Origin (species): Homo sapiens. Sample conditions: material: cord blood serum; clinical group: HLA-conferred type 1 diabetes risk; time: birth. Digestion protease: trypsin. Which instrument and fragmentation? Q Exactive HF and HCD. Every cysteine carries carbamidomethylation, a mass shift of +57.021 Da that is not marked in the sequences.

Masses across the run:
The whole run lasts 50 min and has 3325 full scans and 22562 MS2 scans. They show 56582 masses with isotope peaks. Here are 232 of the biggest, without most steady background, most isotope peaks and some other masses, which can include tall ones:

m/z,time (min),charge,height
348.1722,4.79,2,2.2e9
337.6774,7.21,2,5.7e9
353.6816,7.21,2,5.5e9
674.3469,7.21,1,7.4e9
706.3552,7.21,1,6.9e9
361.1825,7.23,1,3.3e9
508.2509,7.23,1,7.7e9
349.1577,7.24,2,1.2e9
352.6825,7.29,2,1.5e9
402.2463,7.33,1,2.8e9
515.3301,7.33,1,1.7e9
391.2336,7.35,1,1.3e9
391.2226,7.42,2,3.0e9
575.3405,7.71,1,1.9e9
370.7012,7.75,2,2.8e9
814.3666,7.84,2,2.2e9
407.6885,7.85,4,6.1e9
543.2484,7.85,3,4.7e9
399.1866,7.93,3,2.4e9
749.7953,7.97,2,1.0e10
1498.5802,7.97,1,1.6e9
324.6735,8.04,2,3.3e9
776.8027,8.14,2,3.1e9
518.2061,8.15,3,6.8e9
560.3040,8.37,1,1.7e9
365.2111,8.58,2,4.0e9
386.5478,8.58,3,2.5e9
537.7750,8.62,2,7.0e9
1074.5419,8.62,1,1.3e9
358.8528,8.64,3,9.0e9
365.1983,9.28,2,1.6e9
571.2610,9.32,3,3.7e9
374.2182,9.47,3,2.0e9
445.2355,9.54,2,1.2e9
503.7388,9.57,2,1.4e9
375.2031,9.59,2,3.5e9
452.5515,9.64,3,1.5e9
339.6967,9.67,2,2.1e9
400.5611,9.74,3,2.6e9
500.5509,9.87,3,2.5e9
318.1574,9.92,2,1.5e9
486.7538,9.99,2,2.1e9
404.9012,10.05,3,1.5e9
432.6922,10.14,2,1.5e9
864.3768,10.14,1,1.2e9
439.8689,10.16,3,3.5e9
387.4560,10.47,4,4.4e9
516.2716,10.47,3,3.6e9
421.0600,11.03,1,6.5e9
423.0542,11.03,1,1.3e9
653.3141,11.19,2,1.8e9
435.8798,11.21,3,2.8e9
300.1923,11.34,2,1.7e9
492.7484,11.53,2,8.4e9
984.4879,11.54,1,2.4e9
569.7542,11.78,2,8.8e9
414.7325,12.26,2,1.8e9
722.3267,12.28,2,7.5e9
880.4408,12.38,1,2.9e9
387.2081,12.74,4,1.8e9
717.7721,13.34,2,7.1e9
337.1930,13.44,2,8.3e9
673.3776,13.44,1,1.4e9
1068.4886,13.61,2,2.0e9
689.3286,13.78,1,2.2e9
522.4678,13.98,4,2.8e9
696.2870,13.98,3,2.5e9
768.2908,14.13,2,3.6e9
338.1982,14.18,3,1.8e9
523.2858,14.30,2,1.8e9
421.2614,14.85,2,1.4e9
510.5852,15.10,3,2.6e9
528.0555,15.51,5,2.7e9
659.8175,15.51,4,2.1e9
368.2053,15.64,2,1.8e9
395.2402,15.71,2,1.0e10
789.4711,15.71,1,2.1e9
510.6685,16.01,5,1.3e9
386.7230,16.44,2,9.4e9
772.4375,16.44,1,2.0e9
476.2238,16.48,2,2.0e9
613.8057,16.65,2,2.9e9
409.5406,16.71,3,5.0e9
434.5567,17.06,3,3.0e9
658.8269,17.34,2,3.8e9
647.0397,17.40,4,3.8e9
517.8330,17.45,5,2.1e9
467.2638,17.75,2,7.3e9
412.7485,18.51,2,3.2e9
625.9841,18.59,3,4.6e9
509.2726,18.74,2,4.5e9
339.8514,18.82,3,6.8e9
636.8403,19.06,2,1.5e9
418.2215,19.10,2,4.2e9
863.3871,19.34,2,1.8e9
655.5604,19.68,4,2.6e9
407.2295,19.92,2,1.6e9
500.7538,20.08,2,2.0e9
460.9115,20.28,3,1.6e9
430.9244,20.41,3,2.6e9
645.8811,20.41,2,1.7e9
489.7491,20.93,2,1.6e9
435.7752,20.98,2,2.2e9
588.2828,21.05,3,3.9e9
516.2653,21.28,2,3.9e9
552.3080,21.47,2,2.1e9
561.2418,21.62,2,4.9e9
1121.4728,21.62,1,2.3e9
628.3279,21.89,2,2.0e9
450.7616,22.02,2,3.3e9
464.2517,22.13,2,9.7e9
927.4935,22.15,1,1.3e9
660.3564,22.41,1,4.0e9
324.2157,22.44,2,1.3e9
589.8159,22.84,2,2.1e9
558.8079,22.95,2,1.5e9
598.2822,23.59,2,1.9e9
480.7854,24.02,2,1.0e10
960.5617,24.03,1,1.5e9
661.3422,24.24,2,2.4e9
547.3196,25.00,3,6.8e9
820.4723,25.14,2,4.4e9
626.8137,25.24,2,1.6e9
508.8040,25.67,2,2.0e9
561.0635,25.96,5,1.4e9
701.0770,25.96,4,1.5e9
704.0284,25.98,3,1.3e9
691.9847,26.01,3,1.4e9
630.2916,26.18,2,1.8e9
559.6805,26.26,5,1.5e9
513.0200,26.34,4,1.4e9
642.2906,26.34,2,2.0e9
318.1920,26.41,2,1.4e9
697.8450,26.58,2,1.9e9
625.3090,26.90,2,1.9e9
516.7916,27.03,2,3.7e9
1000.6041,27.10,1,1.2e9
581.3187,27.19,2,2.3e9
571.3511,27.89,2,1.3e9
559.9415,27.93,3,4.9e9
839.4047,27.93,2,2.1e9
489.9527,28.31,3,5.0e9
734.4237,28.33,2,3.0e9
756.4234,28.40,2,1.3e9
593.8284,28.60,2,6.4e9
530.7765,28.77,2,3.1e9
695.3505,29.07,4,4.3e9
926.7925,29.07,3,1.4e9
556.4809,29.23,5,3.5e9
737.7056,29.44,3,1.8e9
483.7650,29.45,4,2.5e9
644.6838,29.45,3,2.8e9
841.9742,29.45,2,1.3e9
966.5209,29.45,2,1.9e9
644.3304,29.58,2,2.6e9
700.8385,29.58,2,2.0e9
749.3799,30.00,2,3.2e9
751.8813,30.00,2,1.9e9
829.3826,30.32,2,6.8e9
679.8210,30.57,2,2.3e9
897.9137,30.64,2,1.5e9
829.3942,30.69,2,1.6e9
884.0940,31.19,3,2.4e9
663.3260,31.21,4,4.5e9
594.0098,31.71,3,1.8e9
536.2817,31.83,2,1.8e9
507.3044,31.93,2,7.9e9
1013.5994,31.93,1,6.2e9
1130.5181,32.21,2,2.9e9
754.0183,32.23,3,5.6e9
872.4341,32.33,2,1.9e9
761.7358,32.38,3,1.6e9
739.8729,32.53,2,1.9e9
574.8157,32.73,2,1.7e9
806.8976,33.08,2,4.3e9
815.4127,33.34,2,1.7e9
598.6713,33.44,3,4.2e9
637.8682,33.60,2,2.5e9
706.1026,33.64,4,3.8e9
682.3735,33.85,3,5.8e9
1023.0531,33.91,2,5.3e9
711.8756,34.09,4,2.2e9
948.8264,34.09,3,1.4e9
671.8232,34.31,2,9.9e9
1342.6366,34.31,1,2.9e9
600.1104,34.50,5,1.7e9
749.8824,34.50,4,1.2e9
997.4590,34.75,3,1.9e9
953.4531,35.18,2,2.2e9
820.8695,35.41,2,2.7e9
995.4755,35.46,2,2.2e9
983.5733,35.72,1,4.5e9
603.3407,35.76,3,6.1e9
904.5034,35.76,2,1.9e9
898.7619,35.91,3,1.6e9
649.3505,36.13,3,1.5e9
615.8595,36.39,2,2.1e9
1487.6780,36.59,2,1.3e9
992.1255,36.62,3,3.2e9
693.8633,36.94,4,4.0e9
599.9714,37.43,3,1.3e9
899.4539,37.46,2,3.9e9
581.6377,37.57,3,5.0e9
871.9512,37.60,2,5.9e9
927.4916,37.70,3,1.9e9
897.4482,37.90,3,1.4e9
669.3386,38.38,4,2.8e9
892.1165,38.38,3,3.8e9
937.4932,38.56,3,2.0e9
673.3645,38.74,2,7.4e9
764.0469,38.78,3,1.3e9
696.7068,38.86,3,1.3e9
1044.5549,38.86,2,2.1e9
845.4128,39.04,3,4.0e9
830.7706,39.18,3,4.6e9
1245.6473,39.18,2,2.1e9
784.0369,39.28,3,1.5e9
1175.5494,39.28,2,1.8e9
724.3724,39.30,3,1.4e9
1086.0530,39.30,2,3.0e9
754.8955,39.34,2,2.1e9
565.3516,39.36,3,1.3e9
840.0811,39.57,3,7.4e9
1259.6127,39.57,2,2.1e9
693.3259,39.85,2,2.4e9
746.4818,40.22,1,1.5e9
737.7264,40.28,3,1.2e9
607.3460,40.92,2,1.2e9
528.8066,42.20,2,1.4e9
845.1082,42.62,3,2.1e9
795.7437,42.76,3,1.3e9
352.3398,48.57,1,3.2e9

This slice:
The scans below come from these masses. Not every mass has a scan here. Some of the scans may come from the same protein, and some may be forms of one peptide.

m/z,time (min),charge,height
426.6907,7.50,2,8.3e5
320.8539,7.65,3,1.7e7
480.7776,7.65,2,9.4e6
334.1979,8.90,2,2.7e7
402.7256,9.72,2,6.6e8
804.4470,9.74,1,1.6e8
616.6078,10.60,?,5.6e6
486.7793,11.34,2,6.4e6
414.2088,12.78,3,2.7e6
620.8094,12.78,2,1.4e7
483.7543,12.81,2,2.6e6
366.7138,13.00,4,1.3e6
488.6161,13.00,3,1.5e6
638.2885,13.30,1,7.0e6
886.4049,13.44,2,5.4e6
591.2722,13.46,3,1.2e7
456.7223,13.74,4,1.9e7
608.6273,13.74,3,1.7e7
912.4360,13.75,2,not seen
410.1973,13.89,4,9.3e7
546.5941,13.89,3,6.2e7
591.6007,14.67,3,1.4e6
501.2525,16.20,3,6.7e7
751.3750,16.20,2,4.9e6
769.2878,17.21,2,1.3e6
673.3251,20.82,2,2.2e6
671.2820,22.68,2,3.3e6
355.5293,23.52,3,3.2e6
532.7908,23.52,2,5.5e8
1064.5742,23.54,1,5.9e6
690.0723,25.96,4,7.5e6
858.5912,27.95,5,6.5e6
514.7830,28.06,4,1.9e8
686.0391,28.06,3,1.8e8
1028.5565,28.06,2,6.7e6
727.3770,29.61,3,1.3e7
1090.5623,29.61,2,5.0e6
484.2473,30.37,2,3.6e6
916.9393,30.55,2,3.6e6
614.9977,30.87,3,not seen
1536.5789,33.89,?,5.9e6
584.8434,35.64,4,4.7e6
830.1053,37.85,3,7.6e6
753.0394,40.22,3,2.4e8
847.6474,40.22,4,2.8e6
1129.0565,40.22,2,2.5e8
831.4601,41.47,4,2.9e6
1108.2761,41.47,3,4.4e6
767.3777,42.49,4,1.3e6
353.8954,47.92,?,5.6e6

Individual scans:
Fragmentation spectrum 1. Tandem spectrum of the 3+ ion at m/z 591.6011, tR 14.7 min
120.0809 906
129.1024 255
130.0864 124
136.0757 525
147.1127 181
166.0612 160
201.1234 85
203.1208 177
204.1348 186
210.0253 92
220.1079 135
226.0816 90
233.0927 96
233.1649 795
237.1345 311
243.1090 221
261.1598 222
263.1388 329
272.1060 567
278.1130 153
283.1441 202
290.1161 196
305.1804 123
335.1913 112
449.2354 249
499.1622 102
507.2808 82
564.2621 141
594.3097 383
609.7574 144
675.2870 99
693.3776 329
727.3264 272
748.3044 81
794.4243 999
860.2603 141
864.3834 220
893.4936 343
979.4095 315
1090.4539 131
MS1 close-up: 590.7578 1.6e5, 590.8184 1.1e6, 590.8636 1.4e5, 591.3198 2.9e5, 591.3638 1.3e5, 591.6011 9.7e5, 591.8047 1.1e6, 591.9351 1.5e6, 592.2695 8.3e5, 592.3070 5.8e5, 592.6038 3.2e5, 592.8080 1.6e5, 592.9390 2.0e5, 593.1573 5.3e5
Ion assignments: y1+ at 147.1127, y2+ at 204.1348, y3+ at 305.1804, y5+ at 449.2354, y6+ at 564.2621, y7+ at 727.3264, y8+ at 864.3834, y9+ at 979.4095, y12++ at 675.2870, b2+ at 261.1598, y1-H2O+ at 129.1024, y1-NH3+ at 130.0864, y11-NH3++ at 609.7574, y13-NH3++ at 748.3044, a2+ at 233.1649, NQ internal at 243.1090, YN internal at 278.1130, imm(F) at 120.0809, imm(Y) at 136.0757
Ranked matches:
1) IFYNQQN(+0.98)HYDGSTGK (95%)

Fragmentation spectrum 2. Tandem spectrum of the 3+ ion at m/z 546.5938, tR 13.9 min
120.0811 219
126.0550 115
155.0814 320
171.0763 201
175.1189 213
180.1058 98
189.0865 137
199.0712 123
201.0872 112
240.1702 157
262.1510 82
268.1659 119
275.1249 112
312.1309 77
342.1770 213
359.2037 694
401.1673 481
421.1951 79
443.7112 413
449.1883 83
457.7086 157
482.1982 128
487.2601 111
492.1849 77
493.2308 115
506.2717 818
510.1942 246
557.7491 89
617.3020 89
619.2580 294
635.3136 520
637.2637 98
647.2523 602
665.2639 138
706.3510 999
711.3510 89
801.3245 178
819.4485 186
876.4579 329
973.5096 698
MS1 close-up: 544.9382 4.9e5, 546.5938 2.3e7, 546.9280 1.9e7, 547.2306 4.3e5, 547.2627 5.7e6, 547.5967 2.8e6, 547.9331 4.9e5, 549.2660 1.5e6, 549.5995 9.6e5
Ion assignments: y1+ at 175.1189, y2+ at 262.1510, y3+ at 359.2037, y3++ at 180.1058, y4+ at 506.2717, y5+ at 635.3136, y6+ at 706.3510, y8+ at 876.4579, y9+ at 973.5096, y9++ at 487.2601, y13++ at 711.3510, b6+ at 665.2639, y3-NH3+ at 342.1770, y5-H2O+ at 617.3020, b2-H2O+ at 199.0712, b5-H2O+ at 510.1942, b6-H2O+ at 647.2523, b8-H2O+ at 801.3245, b8-H2O++ at 401.1673, b9-H2O++ at 457.7086, b10-H2O++ at 493.2308, b11-H2O++ at 557.7491, a2+ at 189.0865, PG internal at 155.0814, AE internal at 201.0872, PGI internal at 268.1659, HH internal at 275.1249, SSH internal at 312.1309, SSHH internal at 449.1883, imm(F) at 120.0811
Ranked matches:
1) ESSSHHPGIAEFPSR (99%)

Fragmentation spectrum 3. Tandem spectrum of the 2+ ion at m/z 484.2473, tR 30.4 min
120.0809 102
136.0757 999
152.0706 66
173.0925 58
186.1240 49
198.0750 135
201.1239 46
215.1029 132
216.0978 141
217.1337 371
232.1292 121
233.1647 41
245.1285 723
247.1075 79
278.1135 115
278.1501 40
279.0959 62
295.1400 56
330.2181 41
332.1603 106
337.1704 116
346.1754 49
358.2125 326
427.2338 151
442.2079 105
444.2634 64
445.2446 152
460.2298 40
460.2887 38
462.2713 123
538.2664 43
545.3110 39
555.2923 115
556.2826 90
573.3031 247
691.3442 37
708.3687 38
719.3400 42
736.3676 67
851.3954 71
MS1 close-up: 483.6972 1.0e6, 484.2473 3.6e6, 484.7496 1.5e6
Ion assignments: y2+ at 232.1292, b2+ at 245.1285, b3+ at 358.2125, b4+ at 445.2446, b5+ at 573.3031, b6+ at 736.3676, y2-NH3+ at 215.1029, b4-H2O+ at 427.2338, b5-H2O+ at 555.2923, b6-NH3+ at 719.3400, a2+ at 217.1337, a3+ at 330.2181, a5+ at 545.3110, a6+ at 708.3687, IS internal at 201.1239, SQ internal at 216.0978, YN internal at 278.1135, imm(F) at 120.0809, imm(Y) at 136.0757
Ranked matches:
1) PFISQYNV (98%)

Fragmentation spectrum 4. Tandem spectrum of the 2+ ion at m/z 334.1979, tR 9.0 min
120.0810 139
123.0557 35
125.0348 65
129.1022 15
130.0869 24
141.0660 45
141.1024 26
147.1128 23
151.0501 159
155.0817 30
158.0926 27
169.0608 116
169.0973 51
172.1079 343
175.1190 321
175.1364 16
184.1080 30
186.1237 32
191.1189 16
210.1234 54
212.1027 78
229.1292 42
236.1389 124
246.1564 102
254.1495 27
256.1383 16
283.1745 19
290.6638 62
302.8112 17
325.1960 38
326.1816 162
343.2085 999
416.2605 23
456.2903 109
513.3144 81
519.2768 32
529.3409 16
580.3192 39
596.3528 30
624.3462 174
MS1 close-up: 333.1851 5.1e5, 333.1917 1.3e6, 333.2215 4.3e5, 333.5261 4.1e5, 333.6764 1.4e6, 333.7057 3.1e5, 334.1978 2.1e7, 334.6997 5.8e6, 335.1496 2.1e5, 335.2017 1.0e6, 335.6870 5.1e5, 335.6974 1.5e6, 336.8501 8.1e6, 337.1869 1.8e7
Ion assignments: y1+ at 175.1190, y2+ at 246.1564, y3+ at 343.2085, y4+ at 456.2903, y5+ at 513.3144, y6+ at 596.3528, b2+ at 155.0817, b3+ at 212.1027, y1-NH3+ at 158.0926, y2-NH3+ at 229.1292, y3-NH3+ at 326.1816, a3+ at 184.1080, precursor-H2O++ at 325.1960, T(-18.01)G-H2O internal at 123.0557, T(-18.01)G internal at 141.0660, PA-CO internal at 141.1024, PA internal at 169.0973, T(-18.01)GI-H2O internal at 236.1389, T(-18.01)GI internal at 254.1495
Ranked matches:
1) AT(-18.01)GIPAR (90%)

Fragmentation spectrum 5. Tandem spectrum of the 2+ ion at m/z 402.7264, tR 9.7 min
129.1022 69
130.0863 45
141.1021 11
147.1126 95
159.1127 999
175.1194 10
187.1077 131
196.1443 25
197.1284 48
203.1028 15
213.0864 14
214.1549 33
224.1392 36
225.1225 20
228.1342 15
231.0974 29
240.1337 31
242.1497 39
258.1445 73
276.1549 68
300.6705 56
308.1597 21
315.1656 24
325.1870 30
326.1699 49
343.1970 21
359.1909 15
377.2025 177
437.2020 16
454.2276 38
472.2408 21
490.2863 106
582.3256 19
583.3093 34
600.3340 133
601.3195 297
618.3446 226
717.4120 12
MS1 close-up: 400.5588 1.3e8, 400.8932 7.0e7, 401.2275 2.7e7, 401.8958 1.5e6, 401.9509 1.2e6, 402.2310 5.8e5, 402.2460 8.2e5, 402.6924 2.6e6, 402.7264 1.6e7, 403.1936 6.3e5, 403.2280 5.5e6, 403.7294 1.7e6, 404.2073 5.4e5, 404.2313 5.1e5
Ion assignments: y1+ at 147.1126, y2+ at 276.1549, y3+ at 377.2025, y4+ at 490.2863, y5+ at 618.3446, y6+ at 717.4120, b2+ at 187.1077, b3+ at 315.1656, y1-H2O+ at 129.1022, y1-NH3+ at 130.0863, y2-H2O+ at 258.1445, y3-H2O+ at 359.1909, y5-H2O+ at 600.3340, y5-NH3+ at 601.3195, y5-H2O++ at 300.6705, a2+ at 159.1127, TE-CO internal at 203.1028, TE-H2O internal at 213.0864, QL-CO internal at 214.1549, VQ internal at 228.1342, TE internal at 231.0974, QL internal at 242.1497, QLT-H2O internal at 325.1870, QLT internal at 343.1970, QLTE internal at 472.2408
Ranked matches:
1) SVQLTEK (95%)

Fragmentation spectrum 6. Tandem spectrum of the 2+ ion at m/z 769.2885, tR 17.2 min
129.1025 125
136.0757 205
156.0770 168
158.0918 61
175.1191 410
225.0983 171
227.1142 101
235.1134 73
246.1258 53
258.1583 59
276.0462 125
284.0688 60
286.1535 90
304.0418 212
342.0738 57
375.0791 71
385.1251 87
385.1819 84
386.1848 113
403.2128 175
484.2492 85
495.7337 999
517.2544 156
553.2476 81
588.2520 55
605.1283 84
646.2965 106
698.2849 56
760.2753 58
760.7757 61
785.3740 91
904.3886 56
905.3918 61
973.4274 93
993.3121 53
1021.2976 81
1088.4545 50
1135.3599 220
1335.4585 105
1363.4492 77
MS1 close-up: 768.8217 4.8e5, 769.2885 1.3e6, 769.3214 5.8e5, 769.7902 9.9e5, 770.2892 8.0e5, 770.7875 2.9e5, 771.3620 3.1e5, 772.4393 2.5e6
Ion assignments: no assignments
Ranked matches: unassigned

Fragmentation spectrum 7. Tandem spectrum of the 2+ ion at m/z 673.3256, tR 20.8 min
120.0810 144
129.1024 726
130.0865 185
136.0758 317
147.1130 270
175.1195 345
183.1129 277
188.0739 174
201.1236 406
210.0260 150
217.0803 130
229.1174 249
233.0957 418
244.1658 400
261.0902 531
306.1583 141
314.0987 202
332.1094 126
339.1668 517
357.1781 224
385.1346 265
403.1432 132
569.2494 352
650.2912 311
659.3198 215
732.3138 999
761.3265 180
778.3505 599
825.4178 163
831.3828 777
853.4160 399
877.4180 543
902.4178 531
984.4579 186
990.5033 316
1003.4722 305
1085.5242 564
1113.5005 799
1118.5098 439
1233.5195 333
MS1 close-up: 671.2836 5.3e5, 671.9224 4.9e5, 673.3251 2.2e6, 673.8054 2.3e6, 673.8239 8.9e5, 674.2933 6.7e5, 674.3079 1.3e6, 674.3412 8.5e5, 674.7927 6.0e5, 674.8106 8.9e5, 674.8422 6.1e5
Ion assignments: b2+ at 261.0902, b5+ at 659.3198, b9+ at 984.4579, b10+ at 1113.5005, y8-H2O+ at 825.4178, a2+ at 233.0957
Ranked matches:
1) MELERPGGNEIT (70%)
2) another sequence or form (30%)

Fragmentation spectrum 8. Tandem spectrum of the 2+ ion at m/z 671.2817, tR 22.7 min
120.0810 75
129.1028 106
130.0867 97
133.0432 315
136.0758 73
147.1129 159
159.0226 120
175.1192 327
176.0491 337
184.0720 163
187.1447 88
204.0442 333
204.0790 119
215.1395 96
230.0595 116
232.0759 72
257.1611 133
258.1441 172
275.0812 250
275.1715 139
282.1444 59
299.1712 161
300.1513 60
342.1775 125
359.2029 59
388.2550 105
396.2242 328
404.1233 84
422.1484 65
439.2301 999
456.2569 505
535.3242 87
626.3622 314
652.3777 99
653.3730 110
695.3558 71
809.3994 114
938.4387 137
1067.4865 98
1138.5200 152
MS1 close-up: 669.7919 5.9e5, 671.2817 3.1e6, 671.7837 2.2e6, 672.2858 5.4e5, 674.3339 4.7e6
Ion assignments: y1+ at 147.1129, y2+ at 275.1715, y3+ at 388.2550, y4+ at 535.3242, y5+ at 695.3558, y6+ at 809.3994, y7+ at 938.4387, y8+ at 1067.4865, y9+ at 1138.5200, b1+ at 204.0442, b2+ at 275.0812, b3+ at 404.1233, y1-H2O+ at 129.1028, y1-NH3+ at 130.0867, y2-H2O+ at 257.1611, y2-NH3+ at 258.1441, a1+ at 176.0491, NCF internal at 422.1484, imm(F) at 120.0810, imm(C(cam)) at 133.0432
Ranked matches:
1) (+43.01)-CAEENCFIQK (90%)

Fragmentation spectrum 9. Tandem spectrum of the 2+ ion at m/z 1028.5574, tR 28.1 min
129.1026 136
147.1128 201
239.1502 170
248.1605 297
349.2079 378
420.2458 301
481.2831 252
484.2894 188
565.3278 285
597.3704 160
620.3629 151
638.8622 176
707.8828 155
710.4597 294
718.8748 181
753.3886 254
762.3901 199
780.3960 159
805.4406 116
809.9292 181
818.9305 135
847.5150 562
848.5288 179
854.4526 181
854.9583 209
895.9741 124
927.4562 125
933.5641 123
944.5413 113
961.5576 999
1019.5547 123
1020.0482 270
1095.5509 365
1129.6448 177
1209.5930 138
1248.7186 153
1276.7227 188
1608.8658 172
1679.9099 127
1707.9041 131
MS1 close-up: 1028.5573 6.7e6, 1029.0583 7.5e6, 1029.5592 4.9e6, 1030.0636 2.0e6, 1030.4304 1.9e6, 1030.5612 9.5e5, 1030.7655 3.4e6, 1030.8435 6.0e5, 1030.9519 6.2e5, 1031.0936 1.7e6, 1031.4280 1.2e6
Ion assignments: y1+ at 147.1128, y2+ at 248.1605, y3+ at 349.2079, y4+ at 420.2458, y6+ at 620.3629, y7+ at 780.3960, y8+ at 927.4562, y10+ at 1095.5509, y11+ at 1209.5930, b4+ at 484.2894, b5+ at 597.3704, b6+ at 710.4597, b7+ at 847.5150, b8+ at 961.5576, b10+ at 1129.6448, b10++ at 565.3278, b11+ at 1276.7227, b11++ at 638.8622, b12++ at 718.8748, b13++ at 762.3901, b14++ at 818.9305, b15+ at 1707.9041, b15++ at 854.4526, y1-H2O+ at 129.1026, b2-NH3+ at 239.1502, b8-NH3+ at 944.5413, b13-H2O++ at 753.3886, b14-H2O++ at 809.9292, b16-H2O++ at 895.9741, a8+ at 933.5641, a11+ at 1248.7186, a15+ at 1679.9099, precursor-H2O++ at 1019.5547, precursor-NH3++ at 1020.0482, b15++ 13C at 854.9583
Ranked matches:
1) VRVELLHNPAFCSLATTK (99%)

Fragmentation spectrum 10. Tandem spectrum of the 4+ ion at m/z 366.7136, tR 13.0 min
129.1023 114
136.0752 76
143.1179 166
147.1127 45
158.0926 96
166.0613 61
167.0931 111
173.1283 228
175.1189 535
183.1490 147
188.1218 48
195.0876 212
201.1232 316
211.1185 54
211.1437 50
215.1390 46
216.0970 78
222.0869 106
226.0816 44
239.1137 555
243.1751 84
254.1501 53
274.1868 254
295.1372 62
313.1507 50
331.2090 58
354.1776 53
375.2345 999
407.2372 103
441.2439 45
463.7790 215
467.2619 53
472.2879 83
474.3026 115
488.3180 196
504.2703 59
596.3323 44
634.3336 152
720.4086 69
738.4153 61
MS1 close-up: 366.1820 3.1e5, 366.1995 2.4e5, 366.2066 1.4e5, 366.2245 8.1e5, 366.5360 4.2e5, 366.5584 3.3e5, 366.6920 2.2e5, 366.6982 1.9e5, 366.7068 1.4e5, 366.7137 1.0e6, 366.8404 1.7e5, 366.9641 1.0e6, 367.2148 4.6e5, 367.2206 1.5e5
Ion assignments: y1+ at 175.1189, y2+ at 274.1868, y3+ at 375.2345, y3++ at 188.1218, y4+ at 488.3180, b2+ at 239.1137, y1-NH3+ at 158.0926, a2+ at 211.1185, LS-CO internal at 173.1283, PL-CO internal at 183.1490, LS internal at 201.1232, PL internal at 211.1437, IT internal at 215.1390, SQ internal at 216.0970, PSQ-H2O internal at 295.1372, PSQ internal at 313.1507, PSQK internal at 441.2439
Ranked matches:
1) THPSQKPLSITVR (90%)

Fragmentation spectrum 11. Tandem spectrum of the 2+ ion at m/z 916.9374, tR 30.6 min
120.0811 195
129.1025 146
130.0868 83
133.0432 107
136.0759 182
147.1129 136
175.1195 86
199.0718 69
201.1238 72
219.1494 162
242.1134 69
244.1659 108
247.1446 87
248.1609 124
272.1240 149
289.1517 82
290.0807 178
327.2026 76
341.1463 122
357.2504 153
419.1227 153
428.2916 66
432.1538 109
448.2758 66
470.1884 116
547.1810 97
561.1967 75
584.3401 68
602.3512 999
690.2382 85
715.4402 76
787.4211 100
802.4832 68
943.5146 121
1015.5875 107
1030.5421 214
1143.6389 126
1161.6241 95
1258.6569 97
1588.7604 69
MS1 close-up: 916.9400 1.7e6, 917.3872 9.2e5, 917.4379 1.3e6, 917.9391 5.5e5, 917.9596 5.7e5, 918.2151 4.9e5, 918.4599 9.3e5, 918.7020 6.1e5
Ion assignments: y1+ at 147.1129, y2+ at 248.1609, y4+ at 448.2758, y6+ at 602.3512, y7+ at 715.4402, y10+ at 1015.5875, y11+ at 1143.6389, b2+ at 272.1240, b3+ at 432.1538, b4+ at 561.1967, b5+ at 690.2382, y1-H2O+ at 129.1025, y1-NH3+ at 130.0868, y6-H2O+ at 584.3401, SL internal at 201.1238, PGS internal at 242.1134, CE internal at 290.0807, CEE internal at 419.1227, CEEQ internal at 547.1810, imm(C(cam)) at 133.0432
Ranked matches:
1) (+43.01)-DICEEQVNSLPGSITK (85%)
2) another sequence or form (15%)

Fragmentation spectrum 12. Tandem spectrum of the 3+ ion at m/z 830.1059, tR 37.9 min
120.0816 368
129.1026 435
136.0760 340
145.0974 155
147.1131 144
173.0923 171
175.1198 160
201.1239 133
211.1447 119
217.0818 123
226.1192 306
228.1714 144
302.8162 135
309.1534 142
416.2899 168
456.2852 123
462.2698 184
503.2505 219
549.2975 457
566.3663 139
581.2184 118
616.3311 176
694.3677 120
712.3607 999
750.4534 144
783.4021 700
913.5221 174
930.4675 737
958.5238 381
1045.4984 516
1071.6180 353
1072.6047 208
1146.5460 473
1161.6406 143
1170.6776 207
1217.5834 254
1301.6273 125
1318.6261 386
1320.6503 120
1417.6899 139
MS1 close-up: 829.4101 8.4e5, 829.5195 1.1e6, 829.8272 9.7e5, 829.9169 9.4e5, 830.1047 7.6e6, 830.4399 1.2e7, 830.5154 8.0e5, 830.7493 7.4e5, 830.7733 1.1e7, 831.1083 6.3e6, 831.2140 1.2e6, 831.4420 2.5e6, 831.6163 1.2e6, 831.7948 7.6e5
Ion assignments: y1+ at 175.1198, y4+ at 462.2698, y5+ at 549.2975, y6+ at 712.3607, y7+ at 783.4021, y8+ at 930.4675, y9+ at 1045.4984, y10+ at 1146.5460, y11+ at 1217.5834, y12+ at 1318.6261, y13+ at 1417.6899, b2+ at 228.1714, b4+ at 456.2852, b8+ at 958.5238, b9+ at 1071.6180, b10+ at 1170.6776, b2-NH3+ at 211.1447, TA-CO internal at 145.0974, TA internal at 173.0923, VT internal at 201.1239, TD internal at 217.0818, EPLY internal at 503.2505, imm(F) at 120.0816, imm(Y) at 136.0760
Ranked matches:
1) VKVEPLYELVTATDFAYSSTVR (99%)

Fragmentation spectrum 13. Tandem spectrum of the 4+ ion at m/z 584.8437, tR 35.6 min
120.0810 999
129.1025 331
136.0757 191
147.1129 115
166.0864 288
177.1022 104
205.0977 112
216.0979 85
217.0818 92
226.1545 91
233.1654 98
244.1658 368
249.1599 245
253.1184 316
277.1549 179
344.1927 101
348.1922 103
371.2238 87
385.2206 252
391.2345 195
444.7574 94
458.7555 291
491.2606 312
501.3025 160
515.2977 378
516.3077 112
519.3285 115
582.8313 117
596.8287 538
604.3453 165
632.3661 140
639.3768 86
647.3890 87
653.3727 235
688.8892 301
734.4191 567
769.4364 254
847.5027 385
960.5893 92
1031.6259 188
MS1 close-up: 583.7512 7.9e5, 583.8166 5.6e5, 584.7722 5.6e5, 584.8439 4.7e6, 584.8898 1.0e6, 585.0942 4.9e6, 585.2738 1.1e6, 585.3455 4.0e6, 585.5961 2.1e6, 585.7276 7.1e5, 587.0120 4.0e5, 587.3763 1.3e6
Ion assignments: y1+ at 147.1129, y2+ at 244.1658, y3+ at 391.2345, y4+ at 519.3285, y5+ at 647.3890, y6+ at 734.4191, y7+ at 847.5027, y8+ at 960.5893, y9+ at 1031.6259, b2+ at 205.0977, b7+ at 769.4364, b7++ at 385.2206, b8++ at 458.7555, b9++ at 515.2977, b10++ at 596.8287, b11++ at 653.3727, b12++ at 688.8892, y1-H2O+ at 129.1025, y2-H2O+ at 226.1545, a2+ at 177.1022, SQ internal at 216.0979, IY-CO internal at 249.1599, IY internal at 277.1549, SQK internal at 344.1927, YIA internal at 348.1922, SQKF internal at 491.2606, imm(F) at 120.0810, imm(Y) at 136.0757
Ranked matches:
1) FGTKVVHFIYIAILSQKFPK (99%)

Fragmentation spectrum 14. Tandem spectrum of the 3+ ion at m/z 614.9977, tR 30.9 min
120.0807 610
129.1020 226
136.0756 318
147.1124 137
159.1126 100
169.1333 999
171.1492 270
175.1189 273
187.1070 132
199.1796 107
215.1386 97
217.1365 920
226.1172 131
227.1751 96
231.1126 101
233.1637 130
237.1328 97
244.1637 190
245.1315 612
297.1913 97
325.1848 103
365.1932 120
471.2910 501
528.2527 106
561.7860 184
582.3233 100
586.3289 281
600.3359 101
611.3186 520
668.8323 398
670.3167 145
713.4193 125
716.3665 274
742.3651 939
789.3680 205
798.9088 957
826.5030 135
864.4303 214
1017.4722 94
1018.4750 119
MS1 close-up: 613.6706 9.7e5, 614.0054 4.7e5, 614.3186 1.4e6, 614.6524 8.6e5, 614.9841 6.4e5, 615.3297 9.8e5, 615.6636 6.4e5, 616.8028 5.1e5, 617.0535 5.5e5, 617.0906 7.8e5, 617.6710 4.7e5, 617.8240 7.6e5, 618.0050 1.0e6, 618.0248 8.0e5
Ion assignments: y1+ at 147.1124, y3++ at 159.1126, y5+ at 471.2910, y6+ at 600.3359, y7+ at 713.4193, y8+ at 826.5030, b2+ at 237.1328, b3+ at 365.1932, b4+ at 528.2527, b6+ at 789.3680, b8+ at 1017.4722, y1-H2O+ at 129.1020, PGA internal at 226.1172, PGAV internal at 325.1848, imm(F) at 120.0807, imm(Y) at 136.0756, b8+ 13C at 1018.4750
Ranked matches:
1) VHQYFNVELIQ(+0.98)PGAVK (99%)

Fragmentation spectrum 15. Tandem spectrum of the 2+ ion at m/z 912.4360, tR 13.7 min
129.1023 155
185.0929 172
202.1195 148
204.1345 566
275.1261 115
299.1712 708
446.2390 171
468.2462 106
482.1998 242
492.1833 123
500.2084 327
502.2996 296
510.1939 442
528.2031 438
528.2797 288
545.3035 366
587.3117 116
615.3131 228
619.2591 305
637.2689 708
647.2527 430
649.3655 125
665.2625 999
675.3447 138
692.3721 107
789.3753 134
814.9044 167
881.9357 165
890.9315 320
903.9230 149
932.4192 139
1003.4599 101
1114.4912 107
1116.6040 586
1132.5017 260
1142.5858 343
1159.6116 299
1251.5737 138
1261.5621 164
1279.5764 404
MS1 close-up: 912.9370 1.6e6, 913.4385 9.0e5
Ion assignments: y2+ at 204.1345, y5+ at 545.3035, y6+ at 692.3721, y11+ at 1159.6116, b5+ at 528.2031, b6+ at 665.2625, b9+ at 932.4192, b10+ at 1003.4599, b11+ at 1132.5017, b12+ at 1279.5764, y1-H2O+ at 129.1023, y5-NH3+ at 528.2797, y6-NH3+ at 675.3447, y11-NH3+ at 1142.5858, b5-H2O+ at 510.1939, b6-H2O+ at 647.2527, b11-H2O+ at 1114.4912, b12-H2O+ at 1261.5621, a5+ at 500.2084, a6+ at 637.2689, a12+ at 1251.5737, precursor-NH3++ at 903.9230, PS internal at 185.0929, HH internal at 275.1261, PGIAE internal at 468.2462, PGIAEF internal at 615.3131
Ranked matches:
1) ESSSHHPGIAEFPSR(+0.98)GK (40%)
2) another sequence or form (60%)

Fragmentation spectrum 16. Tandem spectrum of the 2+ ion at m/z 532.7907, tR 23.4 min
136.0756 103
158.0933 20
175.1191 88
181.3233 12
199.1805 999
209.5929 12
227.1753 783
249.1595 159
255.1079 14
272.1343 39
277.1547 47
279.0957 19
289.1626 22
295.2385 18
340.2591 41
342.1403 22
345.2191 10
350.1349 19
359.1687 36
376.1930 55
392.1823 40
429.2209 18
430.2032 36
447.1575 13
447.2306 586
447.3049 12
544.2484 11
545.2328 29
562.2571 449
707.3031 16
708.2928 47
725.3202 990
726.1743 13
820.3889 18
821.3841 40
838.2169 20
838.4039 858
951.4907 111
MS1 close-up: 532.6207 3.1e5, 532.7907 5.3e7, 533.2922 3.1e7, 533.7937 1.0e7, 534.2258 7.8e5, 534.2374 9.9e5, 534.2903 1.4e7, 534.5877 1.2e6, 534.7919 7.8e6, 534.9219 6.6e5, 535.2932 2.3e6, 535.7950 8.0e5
Ion assignments: y1+ at 175.1191, y2+ at 289.1626, y3+ at 376.1930, y4+ at 447.2306, y5+ at 562.2571, y6+ at 725.3202, y7+ at 838.4039, y8+ at 951.4907, b2+ at 227.1753, b3+ at 340.2591, y1-NH3+ at 158.0933, y2-NH3+ at 272.1343, y3-NH3+ at 359.1687, y4-H2O+ at 429.2209, y4-NH3+ at 430.2032, y5-H2O+ at 544.2484, y5-NH3+ at 545.2328, y6-H2O+ at 707.3031, y6-NH3+ at 708.2928, y7-H2O+ at 820.3889, y7-NH3+ at 821.3841, a2+ at 199.1805, IY-CO internal at 249.1595, IY internal at 277.1547, YD internal at 279.0957, YDA internal at 350.1349, IYD internal at 392.1823, imm(Y) at 136.0756
Ranked matches:
1) LLIYDASNR (99%)

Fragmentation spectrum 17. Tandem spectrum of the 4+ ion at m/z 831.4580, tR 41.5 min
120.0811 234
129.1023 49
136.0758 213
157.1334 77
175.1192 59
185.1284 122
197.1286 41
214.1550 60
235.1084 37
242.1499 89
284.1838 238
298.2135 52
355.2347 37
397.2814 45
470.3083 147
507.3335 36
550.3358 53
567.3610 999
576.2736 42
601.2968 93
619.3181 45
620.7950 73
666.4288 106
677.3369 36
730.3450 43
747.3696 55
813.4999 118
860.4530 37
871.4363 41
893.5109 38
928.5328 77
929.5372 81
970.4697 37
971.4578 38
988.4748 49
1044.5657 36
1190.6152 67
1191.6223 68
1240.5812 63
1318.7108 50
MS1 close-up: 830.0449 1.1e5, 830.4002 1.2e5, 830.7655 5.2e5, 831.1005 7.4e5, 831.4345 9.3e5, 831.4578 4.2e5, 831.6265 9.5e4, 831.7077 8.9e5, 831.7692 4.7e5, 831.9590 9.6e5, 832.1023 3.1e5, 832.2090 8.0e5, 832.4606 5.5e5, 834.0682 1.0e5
Ion assignments: y1+ at 175.1192, y4+ at 470.3083, y5+ at 567.3610, y5++ at 284.1838, y6+ at 666.4288, y7+ at 813.4999, y8+ at 928.5328, y10+ at 1190.6152, y11+ at 1318.7108, y15++ at 893.5109, b2+ at 242.1499, b6+ at 747.3696, b11+ at 1240.5812, y5-NH3+ at 550.3358, b5-NH3+ at 601.2968, b6-NH3+ at 730.3450, b9-H2O+ at 988.4748, a2+ at 214.1550, AL-CO internal at 157.1334, AL internal at 185.1284, VP internal at 197.1286, YA internal at 235.1084, ALL internal at 298.2135, LLQ internal at 355.2347, imm(F) at 120.0811, imm(Y) at 136.0758, y8+ 13C at 929.5372, y10+ 13C at 1191.6223
Ranked matches:
1) QLYNVEATSYALLALLQLKDFDFVPPVVR (90%)

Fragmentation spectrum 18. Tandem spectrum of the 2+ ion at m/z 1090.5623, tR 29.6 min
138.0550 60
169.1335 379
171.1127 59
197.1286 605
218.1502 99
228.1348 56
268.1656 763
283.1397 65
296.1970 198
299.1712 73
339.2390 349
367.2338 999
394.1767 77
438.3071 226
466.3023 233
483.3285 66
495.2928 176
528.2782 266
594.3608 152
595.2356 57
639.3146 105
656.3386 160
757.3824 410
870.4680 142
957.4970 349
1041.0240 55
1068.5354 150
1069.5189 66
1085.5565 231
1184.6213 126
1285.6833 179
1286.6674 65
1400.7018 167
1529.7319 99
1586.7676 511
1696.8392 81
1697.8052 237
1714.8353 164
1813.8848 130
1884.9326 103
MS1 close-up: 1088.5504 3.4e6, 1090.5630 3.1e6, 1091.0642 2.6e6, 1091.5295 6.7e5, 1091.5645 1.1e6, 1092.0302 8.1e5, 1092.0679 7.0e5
Ion assignments: y2+ at 218.1502, y6+ at 528.2782, y7+ at 656.3386, y8+ at 757.3824, y9+ at 870.4680, y10+ at 957.4970, y11+ at 1085.5565, y12+ at 1184.6213, y13+ at 1285.6833, y14+ at 1400.7018, y15+ at 1529.7319, y16+ at 1586.7676, y17+ at 1714.8353, y18+ at 1813.8848, y19+ at 1884.9326, y21++ at 1041.0240, b2+ at 197.1286, b3+ at 296.1970, b4+ at 367.2338, b5+ at 466.3023, b6+ at 594.3608, y7-NH3+ at 639.3146, y11-NH3+ at 1068.5354, y17-NH3+ at 1697.8052, a2+ at 169.1335, a4+ at 339.2390, a5+ at 438.3071, VA internal at 171.1127, VQ internal at 228.1348, PVA internal at 268.1656, AVQ internal at 299.1712, PVAVQ internal at 495.2928
Ranked matches:
1) VPVAVQGEDTVQSLTQGD(-18.01)GVAK (85%)
2) another sequence or form (15%)

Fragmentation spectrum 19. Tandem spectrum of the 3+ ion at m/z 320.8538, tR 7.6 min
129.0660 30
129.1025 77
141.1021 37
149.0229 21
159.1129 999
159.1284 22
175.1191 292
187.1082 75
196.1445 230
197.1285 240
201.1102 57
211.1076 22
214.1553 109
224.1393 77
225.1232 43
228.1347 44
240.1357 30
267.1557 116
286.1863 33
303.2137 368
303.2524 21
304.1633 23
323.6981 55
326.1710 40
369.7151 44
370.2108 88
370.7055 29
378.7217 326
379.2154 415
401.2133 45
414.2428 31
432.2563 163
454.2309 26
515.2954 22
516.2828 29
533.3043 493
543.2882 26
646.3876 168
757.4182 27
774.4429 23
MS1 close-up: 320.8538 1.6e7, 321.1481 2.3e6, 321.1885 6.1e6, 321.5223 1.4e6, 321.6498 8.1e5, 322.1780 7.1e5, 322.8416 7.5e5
Compared with scan 5, this peptide measures about 156.10 Da heavier. The peaks in common include that scan's b2+. Shifted by that mass: that scan's y1+ to 303.2137 (y2+ here), y2+ to 432.2563 (y3+ here), y3+ to 533.3043 (y4+ here), y4+ to 646.3876 (y5+ here), y5+ to 774.4429 (y6+ here).
Ion assignments: y1+ at 175.1191, y2+ at 303.2137, y3+ at 432.2563, y4+ at 533.3043, y4++ at 267.1557, y5+ at 646.3876, y5++ at 323.6981, y6+ at 774.4429, b2+ at 187.1082, y2-NH3+ at 286.1863, y3-H2O+ at 414.2428, y4-H2O+ at 515.2954, y4-NH3+ at 516.2828, y6-NH3+ at 757.4182, y6-H2O++ at 378.7217, y6-NH3++ at 379.2154, a2+ at 159.1129, VQ internal at 228.1347
Ranked matches:
1) SVQLTEKR (99%)

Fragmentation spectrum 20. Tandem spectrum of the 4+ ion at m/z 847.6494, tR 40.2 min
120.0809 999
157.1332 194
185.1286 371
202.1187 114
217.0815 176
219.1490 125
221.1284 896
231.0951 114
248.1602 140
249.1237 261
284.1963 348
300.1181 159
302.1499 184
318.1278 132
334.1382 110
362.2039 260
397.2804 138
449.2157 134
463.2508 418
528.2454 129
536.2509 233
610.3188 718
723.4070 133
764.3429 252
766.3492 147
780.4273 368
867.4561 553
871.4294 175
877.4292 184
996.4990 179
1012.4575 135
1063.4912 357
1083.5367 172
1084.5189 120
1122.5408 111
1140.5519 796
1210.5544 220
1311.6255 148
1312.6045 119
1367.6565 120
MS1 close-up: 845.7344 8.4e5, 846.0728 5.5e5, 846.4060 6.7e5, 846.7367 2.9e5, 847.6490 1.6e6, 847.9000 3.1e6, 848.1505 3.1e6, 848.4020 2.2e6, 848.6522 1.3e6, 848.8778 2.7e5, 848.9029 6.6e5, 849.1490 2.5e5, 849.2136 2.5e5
Ion assignments: y2+ at 248.1602, y3+ at 362.2039, y4+ at 463.2508, y5+ at 610.3188, y6+ at 723.4070, y7+ at 780.4273, y8+ at 867.4561, y9+ at 996.4990, y10+ at 1083.5367, y11+ at 1140.5519, b2+ at 249.1237, b9+ at 1012.4575, y11-H2O+ at 1122.5408, y13-NH3+ at 1367.6565, b7-H2O+ at 766.3492, a2+ at 221.1284, SE internal at 217.0815, ET internal at 231.0951, SET-H2O internal at 300.1181, FPG internal at 302.1499, SET internal at 318.1278, GEF internal at 334.1382, FPGF internal at 449.2157, PMLGE internal at 528.2454, PGFFS internal at 536.2509, imm(F) at 120.0809
Ranked matches:
1) TFPGFFSPMLGEFVSETESR(+0.98)GSESGIFTNTK (40%)
2) another sequence or form (60%)

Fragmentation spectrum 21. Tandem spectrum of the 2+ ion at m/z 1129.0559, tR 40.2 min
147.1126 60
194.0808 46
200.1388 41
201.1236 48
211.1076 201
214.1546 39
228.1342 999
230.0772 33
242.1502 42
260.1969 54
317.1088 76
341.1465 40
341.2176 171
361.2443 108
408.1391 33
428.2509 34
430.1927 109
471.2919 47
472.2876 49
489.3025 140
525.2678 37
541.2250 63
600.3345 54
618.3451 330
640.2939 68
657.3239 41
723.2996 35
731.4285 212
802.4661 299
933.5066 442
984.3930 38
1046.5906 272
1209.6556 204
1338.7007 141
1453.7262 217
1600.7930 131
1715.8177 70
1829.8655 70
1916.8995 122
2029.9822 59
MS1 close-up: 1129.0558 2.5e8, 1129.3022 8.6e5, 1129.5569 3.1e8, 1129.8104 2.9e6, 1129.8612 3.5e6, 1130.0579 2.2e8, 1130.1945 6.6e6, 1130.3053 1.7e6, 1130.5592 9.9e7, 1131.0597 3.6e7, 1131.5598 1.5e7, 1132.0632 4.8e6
Ion assignments: y1+ at 147.1126, y2+ at 260.1969, y3+ at 361.2443, y4+ at 489.3025, y5+ at 618.3451, y6+ at 731.4285, y7+ at 802.4661, y8+ at 933.5066, y9+ at 1046.5906, y10+ at 1209.6556, y11+ at 1338.7007, y12+ at 1453.7262, y13+ at 1600.7930, y14+ at 1715.8177, y15+ at 1829.8655, y16+ at 1916.8995, y17+ at 2029.9822, b2+ at 228.1342, b3+ at 341.2176, b4+ at 428.2509, b6+ at 657.3239, y4-H2O+ at 471.2919, y5-H2O+ at 600.3345, b2-NH3+ at 211.1076, b5-NH3+ at 525.2678, b6-NH3+ at 640.2939, a2+ at 200.1388, LS internal at 201.1236, QL-CO internal at 214.1546, ND internal at 230.0772, QL internal at 242.1502, SND internal at 317.1088, DEY internal at 408.1391, LSND internal at 430.1927
Ranked matches:
1) VQLSNDFDEYIMAIEQTIK (99%)

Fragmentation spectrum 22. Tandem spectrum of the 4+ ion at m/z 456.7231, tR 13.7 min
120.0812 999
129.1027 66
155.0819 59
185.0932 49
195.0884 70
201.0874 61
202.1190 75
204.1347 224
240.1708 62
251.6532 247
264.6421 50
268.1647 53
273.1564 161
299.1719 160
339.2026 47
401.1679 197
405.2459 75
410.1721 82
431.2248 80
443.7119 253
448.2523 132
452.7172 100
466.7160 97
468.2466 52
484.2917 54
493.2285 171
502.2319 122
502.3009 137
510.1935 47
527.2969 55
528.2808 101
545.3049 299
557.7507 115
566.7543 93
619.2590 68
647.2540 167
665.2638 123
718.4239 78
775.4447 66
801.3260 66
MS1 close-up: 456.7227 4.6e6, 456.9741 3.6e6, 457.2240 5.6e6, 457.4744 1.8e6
Against scan 2, this peptide measures about 186.10 Da heavier. Recurring here: that scan's b6+. Moved by the same mass, divided by the ion's charge: that scan's y2+ to 448.2523 (y4+ here), y3+ to 545.3049 (y5+ here), y3++ to 273.1564 (y5++ here).
Ion assignments: y2+ at 204.1347, y4+ at 448.2523, y5+ at 545.3049, y5++ at 273.1564, b6+ at 665.2638, b8++ at 410.1721, b9++ at 466.7160, b10++ at 502.2319, b11++ at 566.7543, y1-H2O+ at 129.1027, y4-NH3+ at 431.2248, y5-H2O+ at 527.2969, y5-NH3+ at 528.2808, y5-NH3++ at 264.6421, b5-H2O+ at 510.1935, b6-H2O+ at 647.2540, b8-H2O+ at 801.3260, b8-H2O++ at 401.1679, b10-H2O++ at 493.2285, b11-H2O++ at 557.7507, PG internal at 155.0819, PS internal at 185.0932, AE internal at 201.0874, PGI internal at 268.1647, PGIA internal at 339.2026, PGIAE internal at 468.2466, imm(F) at 120.0812
Ranked matches:
1) ESSSHHPGIAEFPSR(+0.98)GK (90%)

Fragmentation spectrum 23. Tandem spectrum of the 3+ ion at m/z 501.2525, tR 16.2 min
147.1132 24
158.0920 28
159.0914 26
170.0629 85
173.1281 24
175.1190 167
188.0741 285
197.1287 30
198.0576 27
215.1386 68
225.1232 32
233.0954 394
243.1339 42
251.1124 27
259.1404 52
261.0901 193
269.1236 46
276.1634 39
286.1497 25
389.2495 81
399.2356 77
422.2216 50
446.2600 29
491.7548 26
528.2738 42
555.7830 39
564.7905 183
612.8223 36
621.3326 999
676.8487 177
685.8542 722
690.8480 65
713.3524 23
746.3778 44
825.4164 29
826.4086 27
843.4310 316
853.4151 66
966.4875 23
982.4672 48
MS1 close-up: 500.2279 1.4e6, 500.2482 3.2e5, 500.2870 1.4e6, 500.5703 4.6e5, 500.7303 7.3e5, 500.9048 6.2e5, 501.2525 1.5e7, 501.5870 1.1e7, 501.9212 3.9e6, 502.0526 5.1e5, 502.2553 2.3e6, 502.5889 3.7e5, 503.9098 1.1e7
Ion assignments: y1+ at 175.1190, y2+ at 276.1634, y3+ at 389.2495, y7+ at 746.3778, y8+ at 843.4310, y8++ at 422.2216, y10++ at 564.7905, y11++ at 621.3326, y12++ at 685.8542, b2+ at 261.0901, y1-NH3+ at 158.0920, y2-NH3+ at 259.1404, y8-H2O+ at 825.4164, y8-NH3+ at 826.4086, y9-NH3++ at 491.7548, y10-H2O++ at 555.7830, y11-NH3++ at 612.8223, y12-H2O++ at 676.8487, a2+ at 233.0954, IT-H2O internal at 197.1287, IT internal at 215.1386, EL-H2O internal at 225.1232, EL internal at 243.1339, ER internal at 286.1497, LER internal at 399.2356, ELER internal at 528.2738
Ranked matches:
1) MELERPGGNEITR (99%)

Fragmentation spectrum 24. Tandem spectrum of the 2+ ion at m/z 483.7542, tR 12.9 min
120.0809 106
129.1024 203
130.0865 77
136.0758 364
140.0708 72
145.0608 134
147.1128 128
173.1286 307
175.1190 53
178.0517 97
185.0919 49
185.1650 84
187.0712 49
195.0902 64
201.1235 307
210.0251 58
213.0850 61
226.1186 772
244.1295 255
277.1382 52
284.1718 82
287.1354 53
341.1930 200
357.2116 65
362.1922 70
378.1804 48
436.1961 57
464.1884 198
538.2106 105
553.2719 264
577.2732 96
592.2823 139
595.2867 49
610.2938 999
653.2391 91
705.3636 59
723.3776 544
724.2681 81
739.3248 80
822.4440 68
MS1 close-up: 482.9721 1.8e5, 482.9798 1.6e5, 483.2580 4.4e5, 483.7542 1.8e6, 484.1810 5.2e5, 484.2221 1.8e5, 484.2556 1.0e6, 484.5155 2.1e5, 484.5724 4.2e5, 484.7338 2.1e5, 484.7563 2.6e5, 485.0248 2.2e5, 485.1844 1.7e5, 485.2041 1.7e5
Ion assignments: y1+ at 147.1128, y2+ at 284.1718, y3+ at 341.1930, y5+ at 553.2719, y5++ at 277.1382, y6+ at 610.2938, y7+ at 723.3776, y7++ at 362.1922, y8+ at 822.4440, b1+ at 145.0608, b2+ at 244.1295, b3+ at 357.2116, y1-H2O+ at 129.1024, y1-NH3+ at 130.0865, y6-H2O+ at 592.2823, y7-H2O+ at 705.3636, b2-H2O+ at 226.1186, PD-CO internal at 185.0919, PD internal at 213.0850
Ranked matches:
1) (+43.01)-TVIGPDGHK (90%)

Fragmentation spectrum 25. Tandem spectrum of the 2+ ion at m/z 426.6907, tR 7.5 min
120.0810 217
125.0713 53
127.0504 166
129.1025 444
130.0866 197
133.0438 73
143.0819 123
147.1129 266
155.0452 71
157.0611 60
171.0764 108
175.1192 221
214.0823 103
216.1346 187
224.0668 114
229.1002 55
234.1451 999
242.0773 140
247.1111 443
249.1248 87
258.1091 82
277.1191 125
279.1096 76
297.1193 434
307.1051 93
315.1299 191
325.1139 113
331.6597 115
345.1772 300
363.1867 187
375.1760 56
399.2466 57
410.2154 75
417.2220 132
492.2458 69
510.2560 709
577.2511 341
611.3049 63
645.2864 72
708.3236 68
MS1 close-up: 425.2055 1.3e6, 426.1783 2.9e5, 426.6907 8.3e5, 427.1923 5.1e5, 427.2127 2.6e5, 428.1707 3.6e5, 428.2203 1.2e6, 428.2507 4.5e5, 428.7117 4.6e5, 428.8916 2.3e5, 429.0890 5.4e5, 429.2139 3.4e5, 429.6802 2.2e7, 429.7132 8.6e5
Ion assignments: y1+ at 147.1129, y2+ at 234.1451, y3+ at 363.1867, y4+ at 510.2560, y5+ at 611.3049, b2+ at 155.0452, b3+ at 242.0773, y1-H2O+ at 129.1025, y1-NH3+ at 130.0866, y2-H2O+ at 216.1346, y3-H2O+ at 345.1772, y4-H2O+ at 492.2458, b3-H2O+ at 224.0668, b4-H2O+ at 325.1139, a2+ at 127.0504, a3+ at 214.0823, TF internal at 249.1248, FE internal at 277.1191, imm(F) at 120.0810
Ranked matches:
1) GD(-18.01)STFESK (80%)
2) GDS(-18.01)TFESK (5%)
These differ only in where the modification sits.

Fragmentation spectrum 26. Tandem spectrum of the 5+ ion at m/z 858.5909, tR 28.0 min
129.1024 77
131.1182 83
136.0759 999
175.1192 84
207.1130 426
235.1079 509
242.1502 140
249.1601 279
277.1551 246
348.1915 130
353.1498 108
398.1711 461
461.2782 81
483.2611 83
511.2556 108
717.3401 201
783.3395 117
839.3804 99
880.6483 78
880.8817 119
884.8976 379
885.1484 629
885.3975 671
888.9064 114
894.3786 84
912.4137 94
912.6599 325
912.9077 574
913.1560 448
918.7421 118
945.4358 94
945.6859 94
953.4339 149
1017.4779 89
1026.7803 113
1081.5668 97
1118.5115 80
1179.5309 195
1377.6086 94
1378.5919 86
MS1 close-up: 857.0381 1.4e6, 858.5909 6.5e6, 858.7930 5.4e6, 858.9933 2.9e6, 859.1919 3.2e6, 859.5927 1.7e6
Ion assignments: y1+ at 175.1192, y12++ at 717.3401, y14++ at 839.3804, y15++ at 888.9064, y17++ at 1017.4779, y19++ at 1118.5115, y23++ at 1377.6086, y23+++ at 918.7421, b2+ at 235.1079, b3+ at 398.1711, b4+ at 511.2556, b16++ at 953.4339, a2+ at 207.1130, a4+ at 483.2611, LQ internal at 242.1502, YL-CO internal at 249.1601, YL internal at 277.1551, AYL internal at 348.1915, AYLL internal at 461.2782, imm(Y) at 136.0759
Ranked matches:
1) YAYLLQPSQFHGEPCNFSDKEVEDCVTNRPCGSQVR as its M+1 isotope (85%)
2) another sequence or form (15%)

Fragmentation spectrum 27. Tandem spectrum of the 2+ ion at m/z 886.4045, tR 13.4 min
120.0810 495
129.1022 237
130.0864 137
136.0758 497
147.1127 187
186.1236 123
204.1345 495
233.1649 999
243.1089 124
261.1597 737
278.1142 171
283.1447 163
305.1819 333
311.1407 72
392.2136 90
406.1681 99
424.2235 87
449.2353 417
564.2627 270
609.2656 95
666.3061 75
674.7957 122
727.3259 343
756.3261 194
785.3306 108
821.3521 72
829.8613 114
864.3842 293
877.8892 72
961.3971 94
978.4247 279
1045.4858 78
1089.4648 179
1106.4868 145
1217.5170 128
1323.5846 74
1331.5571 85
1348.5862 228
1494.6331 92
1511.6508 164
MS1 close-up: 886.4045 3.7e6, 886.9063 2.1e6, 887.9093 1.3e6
Compared with scan 1, this peptide measures about 0.99 Da lighter. Recurring here: scan 1's b2+, y1+, y2+, y3+, y5+, y6+, y7+ and y8+. Shifted by that mass, divided by the ion's charge: that scan's y9+ to 978.4247, y12++ to 674.7957.
Ion assignments: y1+ at 147.1127, y2+ at 204.1345, y3+ at 305.1819, y4+ at 392.2136, y5+ at 449.2353, y6+ at 564.2627, y7+ at 727.3259, y8+ at 864.3842, y9+ at 978.4247, y10+ at 1106.4868, y12+ at 1348.5862, y12++ at 674.7957, y13+ at 1511.6508, y13++ at 756.3261, y14++ at 829.8613, b2+ at 261.1597, b3+ at 424.2235, b8+ at 1045.4858, b10+ at 1323.5846, y1-H2O+ at 129.1022, y1-NH3+ at 130.0864, y2-H2O+ at 186.1236, y9-NH3+ at 961.3971, y10-NH3+ at 1089.4648, y11-NH3+ at 1217.5170, y11-NH3++ at 609.2656, y12-NH3+ at 1331.5571, y13-NH3+ at 1494.6331, y14-NH3++ at 821.3521, a2+ at 233.1649, precursor-NH3++ at 877.8892, NQ internal at 243.1089, YN internal at 278.1142, FY-CO internal at 283.1447, FY internal at 311.1407, imm(F) at 120.0810, imm(Y) at 136.0758
Ranked matches:
1) IFYNQQNHYDGSTGK (99%)

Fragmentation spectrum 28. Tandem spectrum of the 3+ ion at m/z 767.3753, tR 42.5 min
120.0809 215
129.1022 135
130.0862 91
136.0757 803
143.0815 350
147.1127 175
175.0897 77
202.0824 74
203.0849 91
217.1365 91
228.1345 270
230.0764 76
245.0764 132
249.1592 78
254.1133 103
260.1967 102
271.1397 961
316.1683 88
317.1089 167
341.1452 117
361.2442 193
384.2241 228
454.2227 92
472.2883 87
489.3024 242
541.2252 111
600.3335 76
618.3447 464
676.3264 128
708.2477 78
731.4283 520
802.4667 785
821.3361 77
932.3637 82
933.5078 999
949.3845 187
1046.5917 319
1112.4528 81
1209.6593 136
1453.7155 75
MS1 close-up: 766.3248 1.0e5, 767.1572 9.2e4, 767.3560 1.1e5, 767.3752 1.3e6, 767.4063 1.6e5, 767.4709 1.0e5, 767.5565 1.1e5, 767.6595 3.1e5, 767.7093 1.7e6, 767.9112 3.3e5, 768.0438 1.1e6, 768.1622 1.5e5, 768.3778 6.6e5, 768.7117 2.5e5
Against scan 21, the neutral mass is about 43.01 Da heavier. Recurring here: that scan's y4+, y5+, y6+, y7+, y8+, y9+, y10+ and y12+. Moved by the same mass: that scan's b2+ to 271.1397, b3+ to 384.2241.
Ion assignments: y1+ at 147.1127, y2+ at 260.1967, y3+ at 361.2442, y4+ at 489.3024, y5+ at 618.3447, y6+ at 731.4283, y7+ at 802.4667, y8+ at 933.5078, y9+ at 1046.5917, y10+ at 1209.6593, y12+ at 1453.7155, b1+ at 143.0815, b2+ at 271.1397, b3+ at 384.2241, y1-H2O+ at 129.1022, y1-NH3+ at 130.0862, y5-H2O+ at 600.3335, b2-NH3+ at 254.1133, MA-CO internal at 175.0897, SN internal at 202.0824, MA internal at 203.0849, ND internal at 230.0764, DE internal at 245.0764, IMA internal at 316.1683, SND internal at 317.1089, imm(F) at 120.0809, imm(Y) at 136.0757
Ranked matches:
1) (+43.01)-VQLSNDFDEYIMAIEQTIK (85%)
2) another sequence or form (15%)

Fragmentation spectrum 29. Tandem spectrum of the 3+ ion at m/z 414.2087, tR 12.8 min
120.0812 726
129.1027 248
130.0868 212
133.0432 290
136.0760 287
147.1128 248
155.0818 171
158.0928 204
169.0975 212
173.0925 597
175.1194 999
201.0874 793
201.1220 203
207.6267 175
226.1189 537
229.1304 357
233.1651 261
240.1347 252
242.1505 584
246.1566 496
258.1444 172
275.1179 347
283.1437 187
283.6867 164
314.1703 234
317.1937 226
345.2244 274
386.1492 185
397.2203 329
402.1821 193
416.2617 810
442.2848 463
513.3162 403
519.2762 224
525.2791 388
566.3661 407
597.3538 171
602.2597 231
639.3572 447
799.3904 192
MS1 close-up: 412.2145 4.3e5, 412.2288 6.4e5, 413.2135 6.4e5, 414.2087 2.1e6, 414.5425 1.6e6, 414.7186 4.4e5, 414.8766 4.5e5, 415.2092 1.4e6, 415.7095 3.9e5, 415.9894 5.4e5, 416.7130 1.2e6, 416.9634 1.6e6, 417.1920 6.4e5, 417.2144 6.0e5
Ion assignments: y1+ at 175.1194, y2+ at 246.1566, y3+ at 317.1937, y4++ at 207.6267, y6+ at 639.3572, y7+ at 799.3904, b2+ at 201.0874, b3+ at 314.1703, b5+ at 602.2597, y1-NH3+ at 158.0928, y2-NH3+ at 229.1304, y4-NH3+ at 397.2203, y5-NH3+ at 525.2791, a2+ at 173.0925, PA internal at 169.0975, PQ internal at 226.1189, PAA internal at 240.1347, LQ internal at 242.1505, QCP internal at 386.1492, LQC internal at 402.1821, imm(C(cam)) at 133.0432
Ranked matches:
1) AELQCPQPAAR (99%)

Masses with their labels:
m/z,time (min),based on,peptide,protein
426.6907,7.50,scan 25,GD(-18.01)STFESK (site uncertain),FGA
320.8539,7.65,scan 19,SVQLTEKR,C3
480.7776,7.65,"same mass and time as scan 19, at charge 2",SVQLTEKR,C3
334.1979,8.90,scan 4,AT(-18.01)GIPAR,IGKV3-11 (or a close relative)
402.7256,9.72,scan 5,SVQLTEK,C3
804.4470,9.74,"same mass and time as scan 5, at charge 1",SVQLTEK,C3
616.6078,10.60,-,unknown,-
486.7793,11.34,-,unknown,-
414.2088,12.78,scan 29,AELQCPQPAAR,C3
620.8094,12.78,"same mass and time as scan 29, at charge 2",AELQCPQPAAR,C3
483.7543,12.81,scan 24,(+43.01)-TVIGPDGHK,FGA
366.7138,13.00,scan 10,THPSQKPLSITVR,C3
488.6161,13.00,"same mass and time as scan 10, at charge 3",THPSQKPLSITVR,C3
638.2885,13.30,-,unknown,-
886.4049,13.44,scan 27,IFYNQQNHYDGSTGK,ADIPOQ
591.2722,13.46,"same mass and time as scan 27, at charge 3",IFYNQQNHYDGSTGK,ADIPOQ
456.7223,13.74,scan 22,ESSSHHPGIAEFPSR(+0.98)GK,FGA
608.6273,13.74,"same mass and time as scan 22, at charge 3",ESSSHHPGIAEFPSR(+0.98)GK,FGA
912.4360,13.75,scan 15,ESSSHHPGIAEFPSR(+0.98)GK (only a guess),"FGA, if the peptide is right"
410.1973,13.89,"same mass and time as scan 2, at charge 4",ESSSHHPGIAEFPSR,FGA
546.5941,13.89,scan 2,ESSSHHPGIAEFPSR,FGA
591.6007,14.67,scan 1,IFYNQQN(+0.98)HYDGSTGK,ADIPOQ
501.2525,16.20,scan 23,MELERPGGNEITR,FGA
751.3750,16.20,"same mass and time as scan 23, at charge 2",MELERPGGNEITR,FGA
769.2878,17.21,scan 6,unknown,-
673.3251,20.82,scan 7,MELERPGGNEIT (uncertain),"FGA, if the peptide is right"
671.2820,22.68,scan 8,(+43.01)-CAEENCFIQK,C3
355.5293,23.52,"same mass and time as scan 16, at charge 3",LLIYDASNR,IGKV3-11 (or a close relative)
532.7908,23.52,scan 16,LLIYDASNR,IGKV3-11 (or a close relative)
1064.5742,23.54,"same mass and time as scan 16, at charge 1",LLIYDASNR,IGKV3-11 (or a close relative)
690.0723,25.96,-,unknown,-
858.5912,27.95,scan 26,YAYLLQPSQFHGEPCNFSDKEVEDCVTNRPCGSQVR as its M+1 isotope,C8B
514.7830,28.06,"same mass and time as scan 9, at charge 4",VRVELLHNPAFCSLATTK,C3
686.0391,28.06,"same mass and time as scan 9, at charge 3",VRVELLHNPAFCSLATTK,C3
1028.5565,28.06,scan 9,VRVELLHNPAFCSLATTK,C3
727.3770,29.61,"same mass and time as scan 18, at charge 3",VPVAVQGEDTVQSLTQGD(-18.01)GVAK,C3
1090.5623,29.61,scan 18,VPVAVQGEDTVQSLTQGD(-18.01)GVAK,C3
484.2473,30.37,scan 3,PFISQYNV,CFI
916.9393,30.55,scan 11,(+43.01)-DICEEQVNSLPGSITK,C3
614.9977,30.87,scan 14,VHQYFNVELIQ(+0.98)PGAVK,C3
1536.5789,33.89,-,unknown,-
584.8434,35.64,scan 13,FGTKVVHFIYIAILSQKFPK,AFM
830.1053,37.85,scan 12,VKVEPLYELVTATDFAYSSTVR,C8B
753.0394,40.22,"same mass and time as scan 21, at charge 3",VQLSNDFDEYIMAIEQTIK,C3
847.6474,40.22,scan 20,TFPGFFSPMLGEFVSETESR(+0.98)GSESGIFTNTK (only a guess),"FGA, if the peptide is right"
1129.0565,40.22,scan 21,VQLSNDFDEYIMAIEQTIK,C3
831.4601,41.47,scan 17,QLYNVEATSYALLALLQLKDFDFVPPVVR,C3
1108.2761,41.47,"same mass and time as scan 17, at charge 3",QLYNVEATSYALLALLQLKDFDFVPPVVR,C3
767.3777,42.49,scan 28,(+43.01)-VQLSNDFDEYIMAIEQTIK,C3
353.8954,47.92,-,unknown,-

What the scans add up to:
- Scans 2, 22, 23, 24 and 25: 5 peptides of Fibrinogen alpha chain (FGA, P02671). These scans cover residues 259-271, 468-476, 559-575 and 592-599 of its 866 residues. Scans 7, 15 and 20 may belong here too.
- Scans 4 and 16: 2 peptides of Immunoglobulin kappa variable 3-11 (IGKV3-11, P04433). These scans cover residues 66-81 of its 115 residues. Each could also come from a close relative.
- Scans 5, 8, 9, 10, 11, 14, 17, 18, 19, 21, 28 and 29: 11 peptides of Complement C3 (C3, P01024). These scans cover residues 387-408, 413-425, 658-668, 672-679, 862-879, 1156-1171, 1226-1254, 1463-1478, 1513-1522 and 1552-1570 of its 1663 residues.
- Scans 12 and 26: 2 peptides of Complement component C8 beta chain (C8B, P07358). These scans cover residues 86-121 and 465-486 of its 591 residues.